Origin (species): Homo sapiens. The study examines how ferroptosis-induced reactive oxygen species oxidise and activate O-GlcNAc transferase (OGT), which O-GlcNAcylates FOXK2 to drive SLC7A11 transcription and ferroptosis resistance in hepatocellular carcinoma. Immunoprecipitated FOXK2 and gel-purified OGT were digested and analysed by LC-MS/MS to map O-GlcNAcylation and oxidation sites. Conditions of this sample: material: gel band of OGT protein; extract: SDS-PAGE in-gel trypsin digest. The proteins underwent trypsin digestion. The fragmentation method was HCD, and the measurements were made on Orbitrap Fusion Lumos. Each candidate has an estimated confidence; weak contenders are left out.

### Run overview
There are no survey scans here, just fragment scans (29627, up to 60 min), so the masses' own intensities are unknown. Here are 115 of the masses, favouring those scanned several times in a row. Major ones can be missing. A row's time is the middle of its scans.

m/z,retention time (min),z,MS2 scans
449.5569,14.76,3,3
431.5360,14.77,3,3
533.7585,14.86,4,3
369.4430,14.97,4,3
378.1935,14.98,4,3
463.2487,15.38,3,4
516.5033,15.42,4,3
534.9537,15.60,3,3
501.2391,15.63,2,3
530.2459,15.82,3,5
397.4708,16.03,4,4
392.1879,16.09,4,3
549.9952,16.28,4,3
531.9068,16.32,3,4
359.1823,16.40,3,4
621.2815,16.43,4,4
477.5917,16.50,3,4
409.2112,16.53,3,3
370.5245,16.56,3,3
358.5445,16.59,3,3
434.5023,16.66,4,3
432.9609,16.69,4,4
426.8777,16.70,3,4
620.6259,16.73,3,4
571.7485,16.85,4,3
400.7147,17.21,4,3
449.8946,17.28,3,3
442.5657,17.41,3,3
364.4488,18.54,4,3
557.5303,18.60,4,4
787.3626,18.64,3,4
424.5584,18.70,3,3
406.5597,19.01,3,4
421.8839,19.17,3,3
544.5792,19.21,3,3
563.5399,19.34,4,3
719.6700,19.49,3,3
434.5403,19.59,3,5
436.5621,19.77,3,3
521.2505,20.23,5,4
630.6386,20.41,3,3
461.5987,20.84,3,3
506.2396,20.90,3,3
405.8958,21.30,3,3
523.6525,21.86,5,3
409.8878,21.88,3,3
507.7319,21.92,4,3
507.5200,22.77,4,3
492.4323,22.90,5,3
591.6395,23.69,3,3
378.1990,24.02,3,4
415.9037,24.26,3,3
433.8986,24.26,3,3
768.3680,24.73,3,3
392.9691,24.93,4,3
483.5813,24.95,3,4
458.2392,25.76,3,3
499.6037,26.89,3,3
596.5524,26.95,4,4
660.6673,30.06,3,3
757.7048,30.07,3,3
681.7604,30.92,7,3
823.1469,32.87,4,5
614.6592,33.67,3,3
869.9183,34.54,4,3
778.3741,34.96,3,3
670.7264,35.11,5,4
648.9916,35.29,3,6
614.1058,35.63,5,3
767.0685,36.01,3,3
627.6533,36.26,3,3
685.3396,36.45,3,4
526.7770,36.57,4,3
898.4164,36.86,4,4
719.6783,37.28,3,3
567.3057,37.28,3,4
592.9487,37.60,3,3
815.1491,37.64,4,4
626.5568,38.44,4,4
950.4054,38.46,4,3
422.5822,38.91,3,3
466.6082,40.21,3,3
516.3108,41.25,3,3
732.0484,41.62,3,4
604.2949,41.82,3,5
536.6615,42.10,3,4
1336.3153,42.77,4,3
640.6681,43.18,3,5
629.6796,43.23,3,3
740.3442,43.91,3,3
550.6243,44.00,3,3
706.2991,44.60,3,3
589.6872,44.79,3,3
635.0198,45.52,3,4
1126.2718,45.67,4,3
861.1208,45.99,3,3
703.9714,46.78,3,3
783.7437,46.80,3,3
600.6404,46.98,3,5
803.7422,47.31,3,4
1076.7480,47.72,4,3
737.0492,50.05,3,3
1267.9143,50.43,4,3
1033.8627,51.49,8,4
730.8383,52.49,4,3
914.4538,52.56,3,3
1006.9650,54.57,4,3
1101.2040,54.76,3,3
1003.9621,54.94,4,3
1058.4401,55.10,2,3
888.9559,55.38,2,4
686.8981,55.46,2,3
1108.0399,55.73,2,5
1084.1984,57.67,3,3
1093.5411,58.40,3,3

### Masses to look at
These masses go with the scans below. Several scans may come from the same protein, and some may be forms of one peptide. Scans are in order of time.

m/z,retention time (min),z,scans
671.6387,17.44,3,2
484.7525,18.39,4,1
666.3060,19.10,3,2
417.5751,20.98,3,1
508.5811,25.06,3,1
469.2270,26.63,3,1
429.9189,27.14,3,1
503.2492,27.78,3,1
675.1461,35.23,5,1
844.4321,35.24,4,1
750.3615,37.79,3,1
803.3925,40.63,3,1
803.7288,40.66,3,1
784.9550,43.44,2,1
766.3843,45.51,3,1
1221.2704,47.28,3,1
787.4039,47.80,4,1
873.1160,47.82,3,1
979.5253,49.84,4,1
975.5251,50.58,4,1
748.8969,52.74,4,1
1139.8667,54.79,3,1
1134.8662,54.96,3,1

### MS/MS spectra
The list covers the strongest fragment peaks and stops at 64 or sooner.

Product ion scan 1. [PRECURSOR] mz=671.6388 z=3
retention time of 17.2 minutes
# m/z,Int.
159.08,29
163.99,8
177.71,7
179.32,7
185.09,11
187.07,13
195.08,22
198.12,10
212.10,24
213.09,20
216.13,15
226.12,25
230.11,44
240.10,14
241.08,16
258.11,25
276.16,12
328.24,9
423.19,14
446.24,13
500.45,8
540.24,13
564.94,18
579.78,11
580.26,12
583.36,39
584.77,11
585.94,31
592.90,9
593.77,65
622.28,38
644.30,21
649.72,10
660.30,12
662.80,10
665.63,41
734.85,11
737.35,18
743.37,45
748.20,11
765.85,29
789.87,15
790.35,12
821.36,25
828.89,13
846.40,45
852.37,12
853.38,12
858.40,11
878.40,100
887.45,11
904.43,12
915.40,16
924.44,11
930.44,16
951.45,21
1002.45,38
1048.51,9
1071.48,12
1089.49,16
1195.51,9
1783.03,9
Rank 1: QEPQGQEHQVDNTVM[Oxidation]EK
Chance of being right: 0.99
Protein: Angiomotin-like protein 1 (AMOTL1, Q8IY63)
Marked peaks: y2 (276.16), y3 (423.19), y3^2 (212.10), y6 (737.35), y7 (852.37), y8 (951.45), y13^2 (765.85), y15^2 (878.40), y15^3 (585.94), b2 (258.11), b5 (540.24), y8-CH4SO (887.45), y14-NH3^2 (821.36), y15-CH4SO^2 (846.40), b2-H2O (240.10), b2-NH3 (241.08), a2 (230.11), parent-H2O^3 (665.63), y7 13C (853.38)
Looks chimeric with: VGPSSGDAPEPSSR [z=2] - y4 (446.24), y7 (743.37), y8 (858.40), y10 (1002.45), y11 (1089.49)

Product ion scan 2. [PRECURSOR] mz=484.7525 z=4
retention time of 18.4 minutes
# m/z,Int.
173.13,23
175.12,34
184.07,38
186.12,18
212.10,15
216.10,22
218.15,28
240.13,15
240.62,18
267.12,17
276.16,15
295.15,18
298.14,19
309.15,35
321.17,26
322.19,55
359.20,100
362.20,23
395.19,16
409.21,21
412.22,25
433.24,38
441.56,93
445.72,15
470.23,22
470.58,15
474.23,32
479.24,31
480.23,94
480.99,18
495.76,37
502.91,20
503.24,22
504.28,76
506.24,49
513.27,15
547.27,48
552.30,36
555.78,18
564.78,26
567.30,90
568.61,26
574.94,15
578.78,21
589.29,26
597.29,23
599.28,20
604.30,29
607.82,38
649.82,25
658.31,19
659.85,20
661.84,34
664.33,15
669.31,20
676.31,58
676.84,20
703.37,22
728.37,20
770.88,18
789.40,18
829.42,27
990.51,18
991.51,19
Rank 1: QTSLTSSQLAEEKKEEK
Chance of being right: 0.90
Protein: Angiomotin-like protein 1 (AMOTL1, Q8IY63)
Marked peaks: y2 (276.16), y8 (990.51), y8^2 (495.76), y9^2 (552.30), y11^2 (659.85), y12^2 (703.37), b16^3 (597.29), y10-NH3^2 (607.82), b2-H2O (212.10), b4-H2O (412.22), b5-H2O (513.27), y8 13C (991.51)
Looks chimeric with: HRADHPPAEVTSHAASGAK [z=4] - y2 (218.15), y4 (362.20), y5 (433.24), b4 (480.23), y6 (504.28), y8 (728.37), y9 (829.42)

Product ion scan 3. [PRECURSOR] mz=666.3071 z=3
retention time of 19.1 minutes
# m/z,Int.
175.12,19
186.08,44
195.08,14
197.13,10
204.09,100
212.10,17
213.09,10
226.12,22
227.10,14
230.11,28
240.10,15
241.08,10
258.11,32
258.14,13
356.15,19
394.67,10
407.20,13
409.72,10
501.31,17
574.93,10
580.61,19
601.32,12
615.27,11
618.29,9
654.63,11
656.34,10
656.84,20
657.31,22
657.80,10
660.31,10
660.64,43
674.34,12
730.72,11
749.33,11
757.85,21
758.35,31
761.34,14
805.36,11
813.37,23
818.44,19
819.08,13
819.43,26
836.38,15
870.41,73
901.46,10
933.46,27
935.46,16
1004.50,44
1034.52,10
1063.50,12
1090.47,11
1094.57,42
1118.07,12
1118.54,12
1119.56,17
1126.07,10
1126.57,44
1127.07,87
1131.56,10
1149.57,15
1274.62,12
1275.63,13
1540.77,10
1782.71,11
Relative to scan 1, the neutral mass is about 16.00 Da lighter. The peaks in common include that scan's b2. Shifted by that mass, divided by the ion's charge: scan 1's y3 to 407.20, y7 to 836.38, y8 to 935.46, y13^2 to 757.85, y15^2 to 870.41.
Rank 1: QEPQGQEHQVDNTVMEK
Chance of being right: 0.90
Protein: Angiomotin-like protein 1 (AMOTL1, Q8IY63)
Marked peaks: y3 (407.20), y7 (836.38), y8 (935.46), y9 (1063.50), y13^2 (757.85), y15^2 (870.41), y15^3 (580.61), b2 (258.11), y2-H2O (258.14), y13-NH3^2 (749.33), y14-NH3^2 (813.37), b2-H2O (240.10), b2-NH3 (241.08), a2 (230.11), parent-H2O^3 (660.31), parent-NH3^3 (660.64), y13^2 13C (758.35)

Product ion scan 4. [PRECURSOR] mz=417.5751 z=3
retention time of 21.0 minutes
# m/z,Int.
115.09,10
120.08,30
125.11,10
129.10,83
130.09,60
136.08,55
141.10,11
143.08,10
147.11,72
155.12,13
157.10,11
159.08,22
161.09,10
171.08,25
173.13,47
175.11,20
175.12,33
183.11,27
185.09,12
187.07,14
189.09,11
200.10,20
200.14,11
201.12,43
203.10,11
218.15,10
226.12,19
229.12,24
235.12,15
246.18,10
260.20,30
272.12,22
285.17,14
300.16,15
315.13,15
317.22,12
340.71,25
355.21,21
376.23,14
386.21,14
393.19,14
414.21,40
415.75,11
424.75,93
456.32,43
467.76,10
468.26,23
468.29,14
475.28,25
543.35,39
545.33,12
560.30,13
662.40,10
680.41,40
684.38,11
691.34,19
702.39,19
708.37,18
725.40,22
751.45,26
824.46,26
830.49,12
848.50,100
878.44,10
Rank 1: LSTTPAHSPVLK
Chance of being right: 0.99
Protein: Angiomotin-like protein 1 (AMOTL1, Q8IY63)
Marked peaks: y1 (147.11), y2 (260.20), y4 (456.32), y5 (543.35), y6 (680.41), y6^2 (340.71), y7 (751.45), y7^2 (376.23), y8 (848.50), y8^2 (424.75), y9^2 (475.28), b2 (201.12), b7 (708.37), y1-H2O (129.10), y1-NH3 (130.09), y6-H2O (662.40), y8-H2O (830.49), y8-H2O^2 (415.75), b2-H2O (183.11), a2 (173.13), internal-SP-CO (157.10), internal-ST-CO (161.09), internal-ST-H2O (171.08), internal-TT-CO (175.11), internal-SP (185.09), internal-ST (189.09), internal-TT (203.10), internal-TTP (300.16), internal-PAHS (393.19)

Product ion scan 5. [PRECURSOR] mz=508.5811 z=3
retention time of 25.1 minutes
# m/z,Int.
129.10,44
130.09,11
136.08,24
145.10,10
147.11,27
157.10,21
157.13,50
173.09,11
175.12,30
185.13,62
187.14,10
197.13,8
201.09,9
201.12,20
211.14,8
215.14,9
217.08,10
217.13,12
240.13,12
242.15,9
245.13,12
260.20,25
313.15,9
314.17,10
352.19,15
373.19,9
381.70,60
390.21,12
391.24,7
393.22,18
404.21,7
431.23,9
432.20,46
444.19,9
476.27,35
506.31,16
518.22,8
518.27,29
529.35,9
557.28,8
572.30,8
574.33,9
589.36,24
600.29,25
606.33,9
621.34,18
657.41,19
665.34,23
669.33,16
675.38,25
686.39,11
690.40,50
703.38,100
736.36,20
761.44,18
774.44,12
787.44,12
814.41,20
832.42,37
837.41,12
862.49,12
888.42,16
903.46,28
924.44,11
Rank 1: RGM[Oxidation]APASTDDLFAR
Chance of being right: 0.99
Protein: Signal-induced proliferation-associated protein 1 (SIPA1, Q96FS4)
Marked peaks: y1 (175.12), y3 (393.22), y4 (506.31), y5 (621.34), y6 (736.36), y7 (837.41), y8 (924.44), b4 (432.20), b6 (600.29), a4 (404.21), a6 (572.30)

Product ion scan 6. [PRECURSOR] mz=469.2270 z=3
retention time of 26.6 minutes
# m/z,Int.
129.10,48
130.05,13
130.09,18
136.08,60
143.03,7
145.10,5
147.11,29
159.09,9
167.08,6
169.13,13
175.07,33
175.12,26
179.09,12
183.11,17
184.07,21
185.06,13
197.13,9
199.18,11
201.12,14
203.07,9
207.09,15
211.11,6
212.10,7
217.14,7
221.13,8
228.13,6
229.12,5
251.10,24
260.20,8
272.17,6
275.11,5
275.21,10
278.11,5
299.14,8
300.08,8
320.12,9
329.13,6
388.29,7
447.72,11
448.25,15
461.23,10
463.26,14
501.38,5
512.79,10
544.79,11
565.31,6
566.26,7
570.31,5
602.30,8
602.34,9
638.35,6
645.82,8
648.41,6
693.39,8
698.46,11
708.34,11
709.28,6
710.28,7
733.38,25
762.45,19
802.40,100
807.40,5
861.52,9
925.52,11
Rank 1: DSDYYNM[Oxidation]LLKK
Chance of being right: 0.99
Protein: AP-2 complex subunit beta (AP2B1, P63010)
Marked peaks: y1 (147.11), y2 (275.21), y3 (388.29), y4 (501.38), y5 (648.41), y6 (762.45), y7 (925.52), y7^2 (463.26), y8^2 (544.79), y9^2 (602.30), y10^2 (645.82), b2 (203.07), y1-H2O (129.10), y1-NH3 (130.09), y6-CH4SO (698.46), y7-CH4SO (861.52), y8-CH4SO^2 (512.79), y9-CH4SO^2 (570.31), b2-H2O (185.06), b3-H2O (300.08), a2 (175.07), immonium Y (136.08)

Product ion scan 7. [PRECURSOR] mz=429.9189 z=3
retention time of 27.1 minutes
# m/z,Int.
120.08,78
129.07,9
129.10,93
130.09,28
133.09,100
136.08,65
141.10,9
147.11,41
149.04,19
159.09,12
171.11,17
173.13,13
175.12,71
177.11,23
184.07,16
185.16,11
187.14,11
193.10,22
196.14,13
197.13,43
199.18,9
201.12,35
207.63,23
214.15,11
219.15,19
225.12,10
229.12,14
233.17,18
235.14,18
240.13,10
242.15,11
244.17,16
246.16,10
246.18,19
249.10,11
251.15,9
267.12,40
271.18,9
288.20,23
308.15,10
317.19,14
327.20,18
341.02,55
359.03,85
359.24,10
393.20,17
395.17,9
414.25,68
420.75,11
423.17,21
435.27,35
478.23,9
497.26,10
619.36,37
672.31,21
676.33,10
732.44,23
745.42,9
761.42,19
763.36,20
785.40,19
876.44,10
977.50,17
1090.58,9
Rank 1: KTVFSPTLPAAR
Chance of being right: 0.90
Protein: Zinc finger CCCH-type antiviral protein 1 (ZC3HAV1, Q7Z2W4)
Marked peaks: y1 (175.12), y2 (246.16), y3 (317.19), y4 (414.25), y4^2 (207.63), b7 (761.42), immonium F (120.08)

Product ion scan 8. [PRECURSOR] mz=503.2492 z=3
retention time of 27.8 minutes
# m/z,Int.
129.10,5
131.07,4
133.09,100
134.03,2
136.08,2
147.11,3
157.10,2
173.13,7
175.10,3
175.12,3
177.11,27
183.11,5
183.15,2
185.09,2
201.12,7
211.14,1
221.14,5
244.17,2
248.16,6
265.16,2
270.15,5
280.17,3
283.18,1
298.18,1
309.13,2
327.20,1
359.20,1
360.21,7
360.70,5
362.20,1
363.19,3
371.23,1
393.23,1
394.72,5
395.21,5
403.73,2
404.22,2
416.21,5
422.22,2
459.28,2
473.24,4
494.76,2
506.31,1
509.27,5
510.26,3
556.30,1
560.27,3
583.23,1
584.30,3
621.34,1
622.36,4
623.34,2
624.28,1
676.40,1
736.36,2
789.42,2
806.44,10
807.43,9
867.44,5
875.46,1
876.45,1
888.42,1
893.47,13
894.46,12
Against scan 5, the neutral mass is about 16.00 Da lighter. Shared peaks include scan 5's y1, y3, y4, y5 and y6. Moved by the same mass: that scan's b4 to 416.21, b6 to 584.30.
Rank 1: RGMAPASTDDLFAR
Chance of being right: 0.90
Protein: Signal-induced proliferation-associated protein 1 (SIPA1, Q96FS4)
Marked peaks: y1 (175.12), y3 (393.23), y4 (506.31), y5 (621.34), y6 (736.36), b4 (416.21), b6 (584.30), a6 (556.30)
Looks chimeric with: ISSPLFNTK [z=2] - y1 (147.11), b2 (201.12), y2 (248.16), y3 (362.20), y4 (509.27), y5 (622.36), y7 (806.44), y8 (893.47)

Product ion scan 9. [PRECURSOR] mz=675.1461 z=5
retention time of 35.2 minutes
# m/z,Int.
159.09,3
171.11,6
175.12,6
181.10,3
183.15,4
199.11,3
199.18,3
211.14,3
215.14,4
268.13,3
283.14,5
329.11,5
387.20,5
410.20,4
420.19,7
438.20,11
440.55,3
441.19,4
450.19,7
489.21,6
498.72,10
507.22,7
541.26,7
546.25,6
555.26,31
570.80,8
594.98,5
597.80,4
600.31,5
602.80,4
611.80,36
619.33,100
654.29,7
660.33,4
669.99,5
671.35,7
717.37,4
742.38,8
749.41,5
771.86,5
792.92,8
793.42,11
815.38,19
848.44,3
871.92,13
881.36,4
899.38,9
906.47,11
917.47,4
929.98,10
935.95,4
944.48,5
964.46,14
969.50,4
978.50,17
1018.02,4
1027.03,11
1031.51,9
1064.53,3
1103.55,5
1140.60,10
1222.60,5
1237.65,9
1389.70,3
Rank 1: EHHEHASAPLLPPPPTSALSSIASTTAASSAHAK
Chance of being right: 0.90
Protein: Angiomotin-like protein 1 (AMOTL1, Q8IY63)
Marked peaks: y6 (600.31), y7 (671.35), y8 (742.38), y10 (944.48), y11 (1031.51), y15 (1389.70), y20^2 (929.98), y21^2 (978.50), y22^2 (1027.03), y23^3 (717.37), b8 (899.38), b8^2 (450.19), b9^2 (498.72), b10^2 (555.26), b11 (1222.60), b11^2 (611.80), b12^2 (660.33), b12^3 (440.55), y21-H2O^2 (969.50), y22-H2O^2 (1018.02), b8-H2O (881.36), b8-H2O^2 (441.19), b10-H2O^2 (546.25), b11-H2O^2 (602.80)

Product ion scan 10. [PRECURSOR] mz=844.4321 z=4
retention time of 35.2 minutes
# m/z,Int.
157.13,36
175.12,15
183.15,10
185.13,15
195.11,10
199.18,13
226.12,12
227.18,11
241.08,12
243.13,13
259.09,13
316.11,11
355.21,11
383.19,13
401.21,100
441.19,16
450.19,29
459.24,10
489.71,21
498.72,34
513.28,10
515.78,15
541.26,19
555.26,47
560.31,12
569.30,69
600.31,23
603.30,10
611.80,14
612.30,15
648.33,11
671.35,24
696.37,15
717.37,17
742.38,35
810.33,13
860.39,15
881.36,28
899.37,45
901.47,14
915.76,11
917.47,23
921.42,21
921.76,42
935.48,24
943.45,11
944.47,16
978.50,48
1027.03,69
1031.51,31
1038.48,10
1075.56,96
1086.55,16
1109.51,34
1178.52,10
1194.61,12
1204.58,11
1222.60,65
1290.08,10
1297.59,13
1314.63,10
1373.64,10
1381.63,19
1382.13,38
Rank 1: EHHEHASAPLLPPPPTSALSSIASTTAASSAHAK selected as M+3
Chance of being right: 0.90
Protein: Angiomotin-like protein 1 (AMOTL1, Q8IY63)
Marked peaks: y3 (355.21), y5 (513.28), y6 (600.31), y7 (671.35), y8 (742.38), y11 (1031.51), y21^2 (978.50), y22^2 (1027.03), y23^2 (1075.56), y23^3 (717.37), y29^3 (901.47), b8 (899.37), b8^2 (450.19), b9^2 (498.72), b10 (1109.51), b10^2 (555.26), b11 (1222.60), b11^2 (611.80), b7-H2O (810.33), b8-H2O (881.36), b8-H2O^2 (441.19), b9-H2O^2 (489.71), b11-H2O (1204.58), a11 (1194.61), internal-AL-CO (157.13), internal-AL (185.13), internal-PP (195.11), internal-LL-CO (199.18), internal-LL (227.18), internal-PPTS (383.19), b11^2 13C (612.30)

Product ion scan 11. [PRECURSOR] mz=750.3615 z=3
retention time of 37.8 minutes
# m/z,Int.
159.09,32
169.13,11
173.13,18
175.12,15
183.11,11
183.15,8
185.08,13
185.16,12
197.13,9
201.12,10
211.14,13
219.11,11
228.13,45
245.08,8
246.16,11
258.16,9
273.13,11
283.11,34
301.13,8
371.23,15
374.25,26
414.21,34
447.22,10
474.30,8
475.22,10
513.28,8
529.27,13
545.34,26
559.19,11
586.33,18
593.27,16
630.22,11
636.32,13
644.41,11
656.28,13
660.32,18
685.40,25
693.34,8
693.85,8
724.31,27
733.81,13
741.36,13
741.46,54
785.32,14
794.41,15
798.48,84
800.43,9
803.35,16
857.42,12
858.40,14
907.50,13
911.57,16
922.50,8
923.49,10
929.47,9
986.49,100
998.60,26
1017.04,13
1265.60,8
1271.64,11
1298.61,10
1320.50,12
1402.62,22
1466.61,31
Rank 1: EHQNFFGM[Oxidation]DESLGPVAVSLR
Chance of being right: 0.99
Protein: Signal-induced proliferation-associated protein 1 (SIPA1, Q96FS4)
Marked peaks: y1 (175.12), y4 (474.30), y5 (545.34), y6 (644.41), y7 (741.46), y7^2 (371.23), y8 (798.48), y9 (911.57), y10 (998.60), b5 (656.28), b6 (803.35), b11-H2O (1320.50)

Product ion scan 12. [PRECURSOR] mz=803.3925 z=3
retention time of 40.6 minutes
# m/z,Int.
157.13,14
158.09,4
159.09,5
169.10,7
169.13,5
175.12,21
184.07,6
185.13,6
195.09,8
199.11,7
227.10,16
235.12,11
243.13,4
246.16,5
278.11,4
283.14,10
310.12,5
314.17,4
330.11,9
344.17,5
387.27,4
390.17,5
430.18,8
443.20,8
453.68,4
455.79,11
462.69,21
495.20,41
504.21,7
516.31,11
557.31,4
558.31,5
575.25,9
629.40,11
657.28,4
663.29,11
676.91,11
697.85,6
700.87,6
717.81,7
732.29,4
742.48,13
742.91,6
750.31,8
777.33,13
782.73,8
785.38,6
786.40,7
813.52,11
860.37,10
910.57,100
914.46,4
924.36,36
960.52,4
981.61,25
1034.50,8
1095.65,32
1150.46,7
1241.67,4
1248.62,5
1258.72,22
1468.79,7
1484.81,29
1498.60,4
Rank 1: HGN[Deamidated]GQPANM[Oxidation]PEYNAPALLELVR
Chance of being right: 0.98
Protein: Angiomotin-like protein 1 (AMOTL1, Q8IY63)
Marked peaks: y1 (175.12), y3 (387.27), y4 (516.31), y5 (629.40), y6 (742.48), y7 (813.52), y8 (910.57), y8^2 (455.79), y9 (981.61), y10 (1095.65), y11 (1258.72), y13 (1484.81), y13^2 (742.91), b2 (195.09), b3 (310.12), b4^2 (184.07), b5 (495.20), b7 (663.29), b8 (777.33), b9 (924.36), b9^2 (462.69), b11 (1150.46), b14 (1498.60), y1-NH3 (158.09), b9-CH4SO (860.37), b9-H2O^2 (453.68), internal-AL-CO (157.13), internal-PA (169.10), internal-AL (185.13), internal-PE-CO (199.11), internal-PE (227.10), internal-LE (243.13), internal-YN (278.11), internal-GQP (283.14), internal-PEY (390.17), internal-PANM[Oxidation] (430.18), internal-PEYN (504.21), internal-PEYNA (575.25)

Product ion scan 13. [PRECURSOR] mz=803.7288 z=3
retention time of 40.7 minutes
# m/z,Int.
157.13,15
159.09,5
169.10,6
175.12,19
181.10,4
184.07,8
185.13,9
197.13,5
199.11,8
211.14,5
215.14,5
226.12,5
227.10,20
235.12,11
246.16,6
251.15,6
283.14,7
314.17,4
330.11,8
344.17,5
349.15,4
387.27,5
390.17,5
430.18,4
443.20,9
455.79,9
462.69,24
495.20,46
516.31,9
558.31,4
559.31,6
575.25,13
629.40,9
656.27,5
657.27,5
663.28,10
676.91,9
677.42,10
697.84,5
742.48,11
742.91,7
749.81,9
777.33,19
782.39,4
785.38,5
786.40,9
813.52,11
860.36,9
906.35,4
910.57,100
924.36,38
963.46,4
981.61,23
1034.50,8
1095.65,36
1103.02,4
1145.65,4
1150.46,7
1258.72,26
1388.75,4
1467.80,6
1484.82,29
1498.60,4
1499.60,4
Rank 1: HGN[Deamidated]GQPANM[Oxidation]PEYNAPALLELVR selected as M+1
Chance of being right: 0.85
Not ruled out: another sequence or form, 0.15
Protein: Angiomotin-like protein 1 (AMOTL1, Q8IY63)
Marked peaks: y1 (175.12), y3 (387.27), y4 (516.31), y5 (629.40), y6 (742.48), y7 (813.52), y8 (910.57), y8^2 (455.79), y9 (981.61), y10 (1095.65), y11 (1258.72), y13 (1484.82), y13^2 (742.91), b4^2 (184.07), b5 (495.20), b7 (663.28), b8 (777.33), b9 (924.36), b9^2 (462.69), b11 (1150.46), b12^2 (657.27), b14 (1498.60), b14^2 (749.81), y13-NH3 (1467.80), b9-CH4SO (860.36), b9-H2O (906.35), internal-AL-CO (157.13), internal-PA (169.10), internal-AL (185.13), internal-PE-CO (199.11), internal-QP (226.12), internal-PE (227.10), internal-GQP (283.14), internal-YNA (349.15), internal-PEY (390.17), internal-PANM[Oxidation] (430.18), internal-PEYNA (575.25), internal-PANM[Oxidation]PE (656.27), b14 13C (1499.60)

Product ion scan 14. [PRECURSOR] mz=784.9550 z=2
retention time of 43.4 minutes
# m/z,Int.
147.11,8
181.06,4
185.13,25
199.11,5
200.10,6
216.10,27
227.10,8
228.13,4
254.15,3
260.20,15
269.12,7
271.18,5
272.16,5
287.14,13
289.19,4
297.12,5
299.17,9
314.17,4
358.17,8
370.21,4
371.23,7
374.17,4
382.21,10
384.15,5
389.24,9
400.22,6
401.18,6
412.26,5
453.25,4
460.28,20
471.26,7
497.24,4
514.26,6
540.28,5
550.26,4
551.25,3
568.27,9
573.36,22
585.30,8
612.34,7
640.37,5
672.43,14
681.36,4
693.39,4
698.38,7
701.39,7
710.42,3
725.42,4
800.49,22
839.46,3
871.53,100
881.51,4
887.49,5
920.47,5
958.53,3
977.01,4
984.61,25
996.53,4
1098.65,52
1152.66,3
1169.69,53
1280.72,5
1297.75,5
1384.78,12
Rank 1: LASQANIAQVLAELK
Chance of being right: 0.99
Protein: AP-2 complex subunit beta (AP2B1, P63010) (or a close relative)
Marked peaks: y1 (147.11), y2 (260.20), y3 (389.24), y4 (460.28), y5 (573.36), y6 (672.43), y7 (800.49), y8 (871.53), y9 (984.61), y10 (1098.65), y11 (1169.69), y12 (1297.75), y13 (1384.78), b2 (185.13), b3 (272.16), b4 (400.22), b5 (471.26), b6 (585.30), b7 (698.38), y3-H2O (371.23), y11-NH3 (1152.66), y12-NH3 (1280.72), y12-H2O^2 (640.37), b3-H2O (254.15), b4-H2O (382.21), b5-H2O (453.25), b6-NH3 (568.27), b7-NH3 (681.36), internal-QA (200.10), internal-SQ (216.10), internal-NI (228.13), internal-ASQ-H2O (269.12), internal-ASQ (287.14), internal-ANI (299.17), internal-LAE (314.17), internal-ASQA (358.17), internal-ANIA (370.21), internal-SQAN (401.18), internal-IAQV (412.26)

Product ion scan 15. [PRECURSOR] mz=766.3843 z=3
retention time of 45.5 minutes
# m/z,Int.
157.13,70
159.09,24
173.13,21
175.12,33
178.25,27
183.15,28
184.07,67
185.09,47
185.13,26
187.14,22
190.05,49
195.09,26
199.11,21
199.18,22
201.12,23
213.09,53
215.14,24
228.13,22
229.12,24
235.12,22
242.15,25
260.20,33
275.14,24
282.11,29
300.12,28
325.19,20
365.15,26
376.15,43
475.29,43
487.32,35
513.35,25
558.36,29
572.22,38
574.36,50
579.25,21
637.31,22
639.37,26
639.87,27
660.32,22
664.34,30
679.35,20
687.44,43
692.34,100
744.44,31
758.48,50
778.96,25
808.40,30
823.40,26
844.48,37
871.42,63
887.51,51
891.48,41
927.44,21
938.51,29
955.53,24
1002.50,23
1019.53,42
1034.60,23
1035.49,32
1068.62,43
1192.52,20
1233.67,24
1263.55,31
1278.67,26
Rank 1: GHPATDLPTEEDFEALVSAAVK
Chance of being right: 0.90
Protein: DNA-binding protein SMUBP-2 (IGHMBP2, P38935)
Marked peaks: y5 (475.29), y6 (574.36), y7 (687.44), y8 (758.48), y9 (887.51), y10 (1034.60), y12 (1278.67), b2 (195.09), b6 (579.25), b7 (692.34), b12 (1263.55), a7 (664.34), internal-AAV (242.15), internal-PTEED (572.22)

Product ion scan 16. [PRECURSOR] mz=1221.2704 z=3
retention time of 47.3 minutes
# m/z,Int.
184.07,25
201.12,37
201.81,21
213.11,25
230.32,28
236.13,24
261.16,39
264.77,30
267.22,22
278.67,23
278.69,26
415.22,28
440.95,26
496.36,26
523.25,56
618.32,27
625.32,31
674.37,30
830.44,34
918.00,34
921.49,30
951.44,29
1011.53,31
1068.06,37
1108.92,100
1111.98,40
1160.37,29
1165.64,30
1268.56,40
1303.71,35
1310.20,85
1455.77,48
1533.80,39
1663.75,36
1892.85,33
Rank 1: unidentified

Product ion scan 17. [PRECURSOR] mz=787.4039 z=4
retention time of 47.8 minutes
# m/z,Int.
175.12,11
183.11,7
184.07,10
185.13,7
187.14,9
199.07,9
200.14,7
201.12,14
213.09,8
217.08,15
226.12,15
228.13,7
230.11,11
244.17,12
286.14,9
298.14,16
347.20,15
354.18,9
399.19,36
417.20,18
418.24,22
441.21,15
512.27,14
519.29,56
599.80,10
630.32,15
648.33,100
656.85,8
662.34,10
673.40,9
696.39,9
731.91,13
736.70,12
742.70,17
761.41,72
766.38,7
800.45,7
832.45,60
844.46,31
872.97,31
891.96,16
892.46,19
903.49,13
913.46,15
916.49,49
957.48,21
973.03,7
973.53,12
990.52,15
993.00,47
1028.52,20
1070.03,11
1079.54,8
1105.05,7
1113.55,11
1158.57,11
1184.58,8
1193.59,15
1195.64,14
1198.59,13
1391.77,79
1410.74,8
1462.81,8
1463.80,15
Rank 1: GLDIKQEELGDLVDKEMAATSAAIETATAR
Chance of being right: 0.99
Protein: Huntingtin-interacting protein 1 (HIP1, O00291)
Marked peaks: y1 (175.12), y3 (347.20), y4 (418.24), y5 (519.29), y6 (648.33), y7 (761.41), y8 (832.45), y9 (903.49), y10 (990.52), b3 (286.14), b8 (913.46), b11 (1198.59), b11^2 (599.80), b13 (1410.74), b16^2 (891.96), b17^2 (957.48), b18^2 (993.00), b18^3 (662.34), b19^2 (1028.52), b23^2 (1193.59), y6-H2O (630.32), b20-H2O^2 (1070.03), b21-H2O^2 (1113.55), b23-H2O^2 (1184.58), internal-AI (185.13), internal-SAA (230.11), b16^2 13C (892.46)

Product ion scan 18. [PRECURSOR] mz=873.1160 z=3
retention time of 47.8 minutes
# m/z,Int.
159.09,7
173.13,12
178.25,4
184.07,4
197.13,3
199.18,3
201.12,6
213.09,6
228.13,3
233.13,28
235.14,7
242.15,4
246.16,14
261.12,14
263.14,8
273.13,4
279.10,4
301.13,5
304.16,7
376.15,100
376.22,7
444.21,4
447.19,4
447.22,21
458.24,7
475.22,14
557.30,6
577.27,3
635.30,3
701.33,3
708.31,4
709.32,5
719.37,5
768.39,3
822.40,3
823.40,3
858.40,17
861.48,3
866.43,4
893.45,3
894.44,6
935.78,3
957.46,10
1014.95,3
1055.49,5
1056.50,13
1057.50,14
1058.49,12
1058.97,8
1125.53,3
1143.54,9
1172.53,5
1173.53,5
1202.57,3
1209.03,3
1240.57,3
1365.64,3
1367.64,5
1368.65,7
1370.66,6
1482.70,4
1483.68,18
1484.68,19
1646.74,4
Rank 1: SITVDENGKSFAVVLYADFQERK selected as M+1
Chance of being right: 0.55
Not ruled out: another sequence or form, 0.45
Protein: DNA excision repair protein ERCC-6-like 2 (ERCC6L2, Q5T890), if the peptide is right
Marked peaks: y6 (822.40), y7 (893.45), y7^2 (447.22), y8 (1056.50), b2 (201.12), a2 (173.13), y6 13C (823.40), y8 13C (1057.50)

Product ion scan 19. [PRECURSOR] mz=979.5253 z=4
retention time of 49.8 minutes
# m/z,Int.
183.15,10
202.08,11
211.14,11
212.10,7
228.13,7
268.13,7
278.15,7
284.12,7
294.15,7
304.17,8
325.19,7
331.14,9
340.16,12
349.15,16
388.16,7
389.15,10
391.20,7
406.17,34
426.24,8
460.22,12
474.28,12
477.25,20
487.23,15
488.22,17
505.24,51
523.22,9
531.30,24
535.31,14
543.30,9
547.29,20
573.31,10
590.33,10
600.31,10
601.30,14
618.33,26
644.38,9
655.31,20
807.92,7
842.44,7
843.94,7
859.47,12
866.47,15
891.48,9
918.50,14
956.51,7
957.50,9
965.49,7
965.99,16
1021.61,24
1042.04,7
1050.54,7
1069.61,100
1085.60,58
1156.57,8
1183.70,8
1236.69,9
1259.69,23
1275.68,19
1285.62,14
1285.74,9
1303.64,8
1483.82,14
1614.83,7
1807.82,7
Rank 1: NSFGVIPSTPLAIHTPLM[Oxidation]PNQSIDVSLPLNTLGPVMK
Chance of being right: 0.90
Protein: AP-2 complex subunit beta (AP2B1, P63010)
Marked peaks: y2 (278.15), y4 (474.28), y5 (531.30), y6 (644.38), y8 (859.47), y10 (1069.61), y10^2 (535.31), y14 (1483.82), b2 (202.08), b3 (349.15), b4 (406.17), b5 (505.24), b6 (618.33), b3-H2O (331.14), b4-H2O (388.16), b4-NH3 (389.15), b5-H2O (487.23), b5-NH3 (488.22), b6-H2O (600.31), b6-NH3 (601.30), a5 (477.25), a6 (590.33), internal-IP-CO (183.15), internal-IP (211.14), internal-PN (212.10), internal-LN (228.13), internal-FGV (304.17), internal-PLN (325.19), internal-PNQ (340.16), internal-SFGV (391.20), internal-PLNT (426.24), internal-PNQSID (655.31)

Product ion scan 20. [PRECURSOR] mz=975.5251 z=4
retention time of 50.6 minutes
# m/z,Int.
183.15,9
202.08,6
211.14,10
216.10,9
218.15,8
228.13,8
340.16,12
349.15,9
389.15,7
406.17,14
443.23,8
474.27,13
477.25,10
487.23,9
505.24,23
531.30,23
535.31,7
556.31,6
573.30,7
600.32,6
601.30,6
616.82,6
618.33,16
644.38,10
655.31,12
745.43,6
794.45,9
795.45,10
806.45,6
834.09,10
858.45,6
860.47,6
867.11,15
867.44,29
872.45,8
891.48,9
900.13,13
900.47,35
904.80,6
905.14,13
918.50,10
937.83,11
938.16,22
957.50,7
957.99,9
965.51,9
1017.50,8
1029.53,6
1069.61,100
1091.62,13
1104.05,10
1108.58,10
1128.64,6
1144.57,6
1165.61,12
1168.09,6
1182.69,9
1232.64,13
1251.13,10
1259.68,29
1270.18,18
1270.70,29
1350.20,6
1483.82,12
Compared with scan 19, the neutral mass is about 16.00 Da lighter. The peaks in common include that scan's b5, b6, y4, y5, y6, y10, y10^2 and y14.
Rank 1: NSFGVIPSTPLAIHTPLMPNQSIDVSLPLNTLGPVMK
Chance of being right: 0.90
Protein: AP-2 complex subunit beta (AP2B1, P63010)
Marked peaks: y4 (474.27), y5 (531.30), y6 (644.38), y7 (745.43), y10 (1069.61), y10^2 (535.31), y11 (1182.69), y14 (1483.82), b2 (202.08), b3 (349.15), b4 (406.17), b5 (505.24), b6 (618.33), b21^2 (1108.58), b4-NH3 (389.15), b5-H2O (487.23), b6-H2O (600.32), b6-NH3 (601.30), b26-H2O^2 (1350.20), a5 (477.25), internal-PNQ (340.16), internal-NQSI (443.23), internal-PNQSID (655.31)

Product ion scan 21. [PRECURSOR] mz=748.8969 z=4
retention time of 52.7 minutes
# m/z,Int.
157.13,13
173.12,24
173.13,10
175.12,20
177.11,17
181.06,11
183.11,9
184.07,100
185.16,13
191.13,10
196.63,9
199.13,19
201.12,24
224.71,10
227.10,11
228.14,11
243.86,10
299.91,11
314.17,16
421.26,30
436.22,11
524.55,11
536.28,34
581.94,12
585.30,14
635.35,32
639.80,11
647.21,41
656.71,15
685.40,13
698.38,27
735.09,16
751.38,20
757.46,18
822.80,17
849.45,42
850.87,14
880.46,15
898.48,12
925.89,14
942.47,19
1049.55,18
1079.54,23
Rank 1: LASQANIAQVLAELKEYATEVDVDFVR
Chance of being right: 0.90
Protein: AP-2 complex subunit beta (AP2B1, P63010) (or a close relative)
Marked peaks: y1 (175.12), y3 (421.26), y4 (536.28), y5 (635.35), y7 (849.45), y9 (1079.54), y16^2 (942.47), b6 (585.30), b7 (698.38), b9-NH3 (880.46), a2 (157.13), internal-LAE (314.17)

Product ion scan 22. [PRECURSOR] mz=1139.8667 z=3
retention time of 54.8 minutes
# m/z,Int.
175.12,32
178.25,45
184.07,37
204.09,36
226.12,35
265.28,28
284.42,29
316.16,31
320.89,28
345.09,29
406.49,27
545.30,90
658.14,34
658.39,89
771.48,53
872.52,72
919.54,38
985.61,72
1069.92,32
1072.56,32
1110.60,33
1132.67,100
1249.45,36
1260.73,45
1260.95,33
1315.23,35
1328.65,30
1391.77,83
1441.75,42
Rank 1: AGQGSEEEM[Oxidation]YNNQEAGPAFMQFLTLLGDVVR
Chance of being right: 0.85
Not ruled out: another sequence or form, 0.15
Protein: Signal-induced proliferation-associated protein 1 (SIPA1, Q96FS4)
Marked peaks: y1 (175.12), y5 (545.30), y6 (658.39), y7 (771.48), y8 (872.52), y9 (985.61), y10 (1132.67), y11 (1260.73), y12 (1391.77), internal-AGP (226.12), internal-PAF (316.16)

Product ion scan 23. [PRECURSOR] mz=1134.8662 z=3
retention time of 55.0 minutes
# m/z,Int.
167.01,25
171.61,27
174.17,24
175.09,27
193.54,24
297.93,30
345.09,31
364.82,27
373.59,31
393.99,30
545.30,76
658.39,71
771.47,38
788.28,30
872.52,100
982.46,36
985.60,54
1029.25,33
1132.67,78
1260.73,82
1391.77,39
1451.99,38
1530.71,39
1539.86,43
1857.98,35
Rank 1: AGQGSEEEMYNNQEAGPAFMQFLTLLGDVVR selected as M+1
Chance of being right: 0.90
Protein: Signal-induced proliferation-associated protein 1 (SIPA1, Q96FS4)
Marked peaks: y5 (545.30), y6 (658.39), y7 (771.47), y8 (872.52), y9 (985.60), y10 (1132.67), y11 (1260.73), y12 (1391.77)

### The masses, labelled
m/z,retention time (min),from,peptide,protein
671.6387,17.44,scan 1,QEPQGQEHQVDNTVM[Oxidation]EK,AMOTL1
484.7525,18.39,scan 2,QTSLTSSQLAEEKKEEK,AMOTL1
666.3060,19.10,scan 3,QEPQGQEHQVDNTVMEK,AMOTL1
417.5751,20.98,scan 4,LSTTPAHSPVLK,AMOTL1
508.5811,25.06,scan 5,RGM[Oxidation]APASTDDLFAR,SIPA1
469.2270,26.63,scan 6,DSDYYNM[Oxidation]LLKK,AP2B1
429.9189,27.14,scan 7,KTVFSPTLPAAR,ZC3HAV1
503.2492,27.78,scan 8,RGMAPASTDDLFAR,SIPA1
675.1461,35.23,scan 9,EHHEHASAPLLPPPPTSALSSIASTTAASSAHAK,AMOTL1
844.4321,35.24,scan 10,EHHEHASAPLLPPPPTSALSSIASTTAASSAHAK selected as M+3,AMOTL1
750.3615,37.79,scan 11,EHQNFFGM[Oxidation]DESLGPVAVSLR,SIPA1
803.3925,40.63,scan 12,HGN[Deamidated]GQPANM[Oxidation]PEYNAPALLELVR,AMOTL1
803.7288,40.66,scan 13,HGN[Deamidated]GQPANM[Oxidation]PEYNAPALLELVR selected as M+1,AMOTL1
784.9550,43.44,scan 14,LASQANIAQVLAELK,AP2B1 (or a close relative)
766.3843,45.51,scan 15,GHPATDLPTEEDFEALVSAAVK,IGHMBP2
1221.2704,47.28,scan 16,no label,-
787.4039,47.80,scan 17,GLDIKQEELGDLVDKEMAATSAAIETATAR,HIP1
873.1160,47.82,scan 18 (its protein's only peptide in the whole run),SITVDENGKSFAVVLYADFQERK selected as M+1 (uncertain),"ERCC6L2, if the peptide is right (rests on one peptide)"
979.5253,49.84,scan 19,NSFGVIPSTPLAIHTPLM[Oxidation]PNQSIDVSLPLNTLGPVMK,AP2B1
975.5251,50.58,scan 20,NSFGVIPSTPLAIHTPLMPNQSIDVSLPLNTLGPVMK,AP2B1
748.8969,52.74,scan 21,LASQANIAQVLAELKEYATEVDVDFVR,AP2B1 (or a close relative)
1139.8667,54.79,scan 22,AGQGSEEEM[Oxidation]YNNQEAGPAFMQFLTLLGDVVR,SIPA1
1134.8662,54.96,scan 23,AGQGSEEEMYNNQEAGPAFMQFLTLLGDVVR selected as M+1,SIPA1

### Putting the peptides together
- Scans 1, 2, 3, 4, 9, 10, 12 and 13: 5 peptides of Angiomotin-like protein 1 (AMOTL1, Q8IY63). These scans cover residues 158-174, 650-671, 807-823, 836-869 and 899-910 of its 956 residues.
- Scans 5, 8, 11, 22 and 23: 3 peptides of Signal-induced proliferation-associated protein 1 (SIPA1, Q96FS4). These scans cover residues 13-26, 227-246 and 342-372 of its 1042 residues.
- Scans 6, 14, 19, 20 and 21: 4 peptides of AP-2 complex subunit beta (AP2B1, P63010). These scans cover residues 273-283, 345-371 and 760-796 of its 937 residues. 2 of the peptides could also come from a close relative.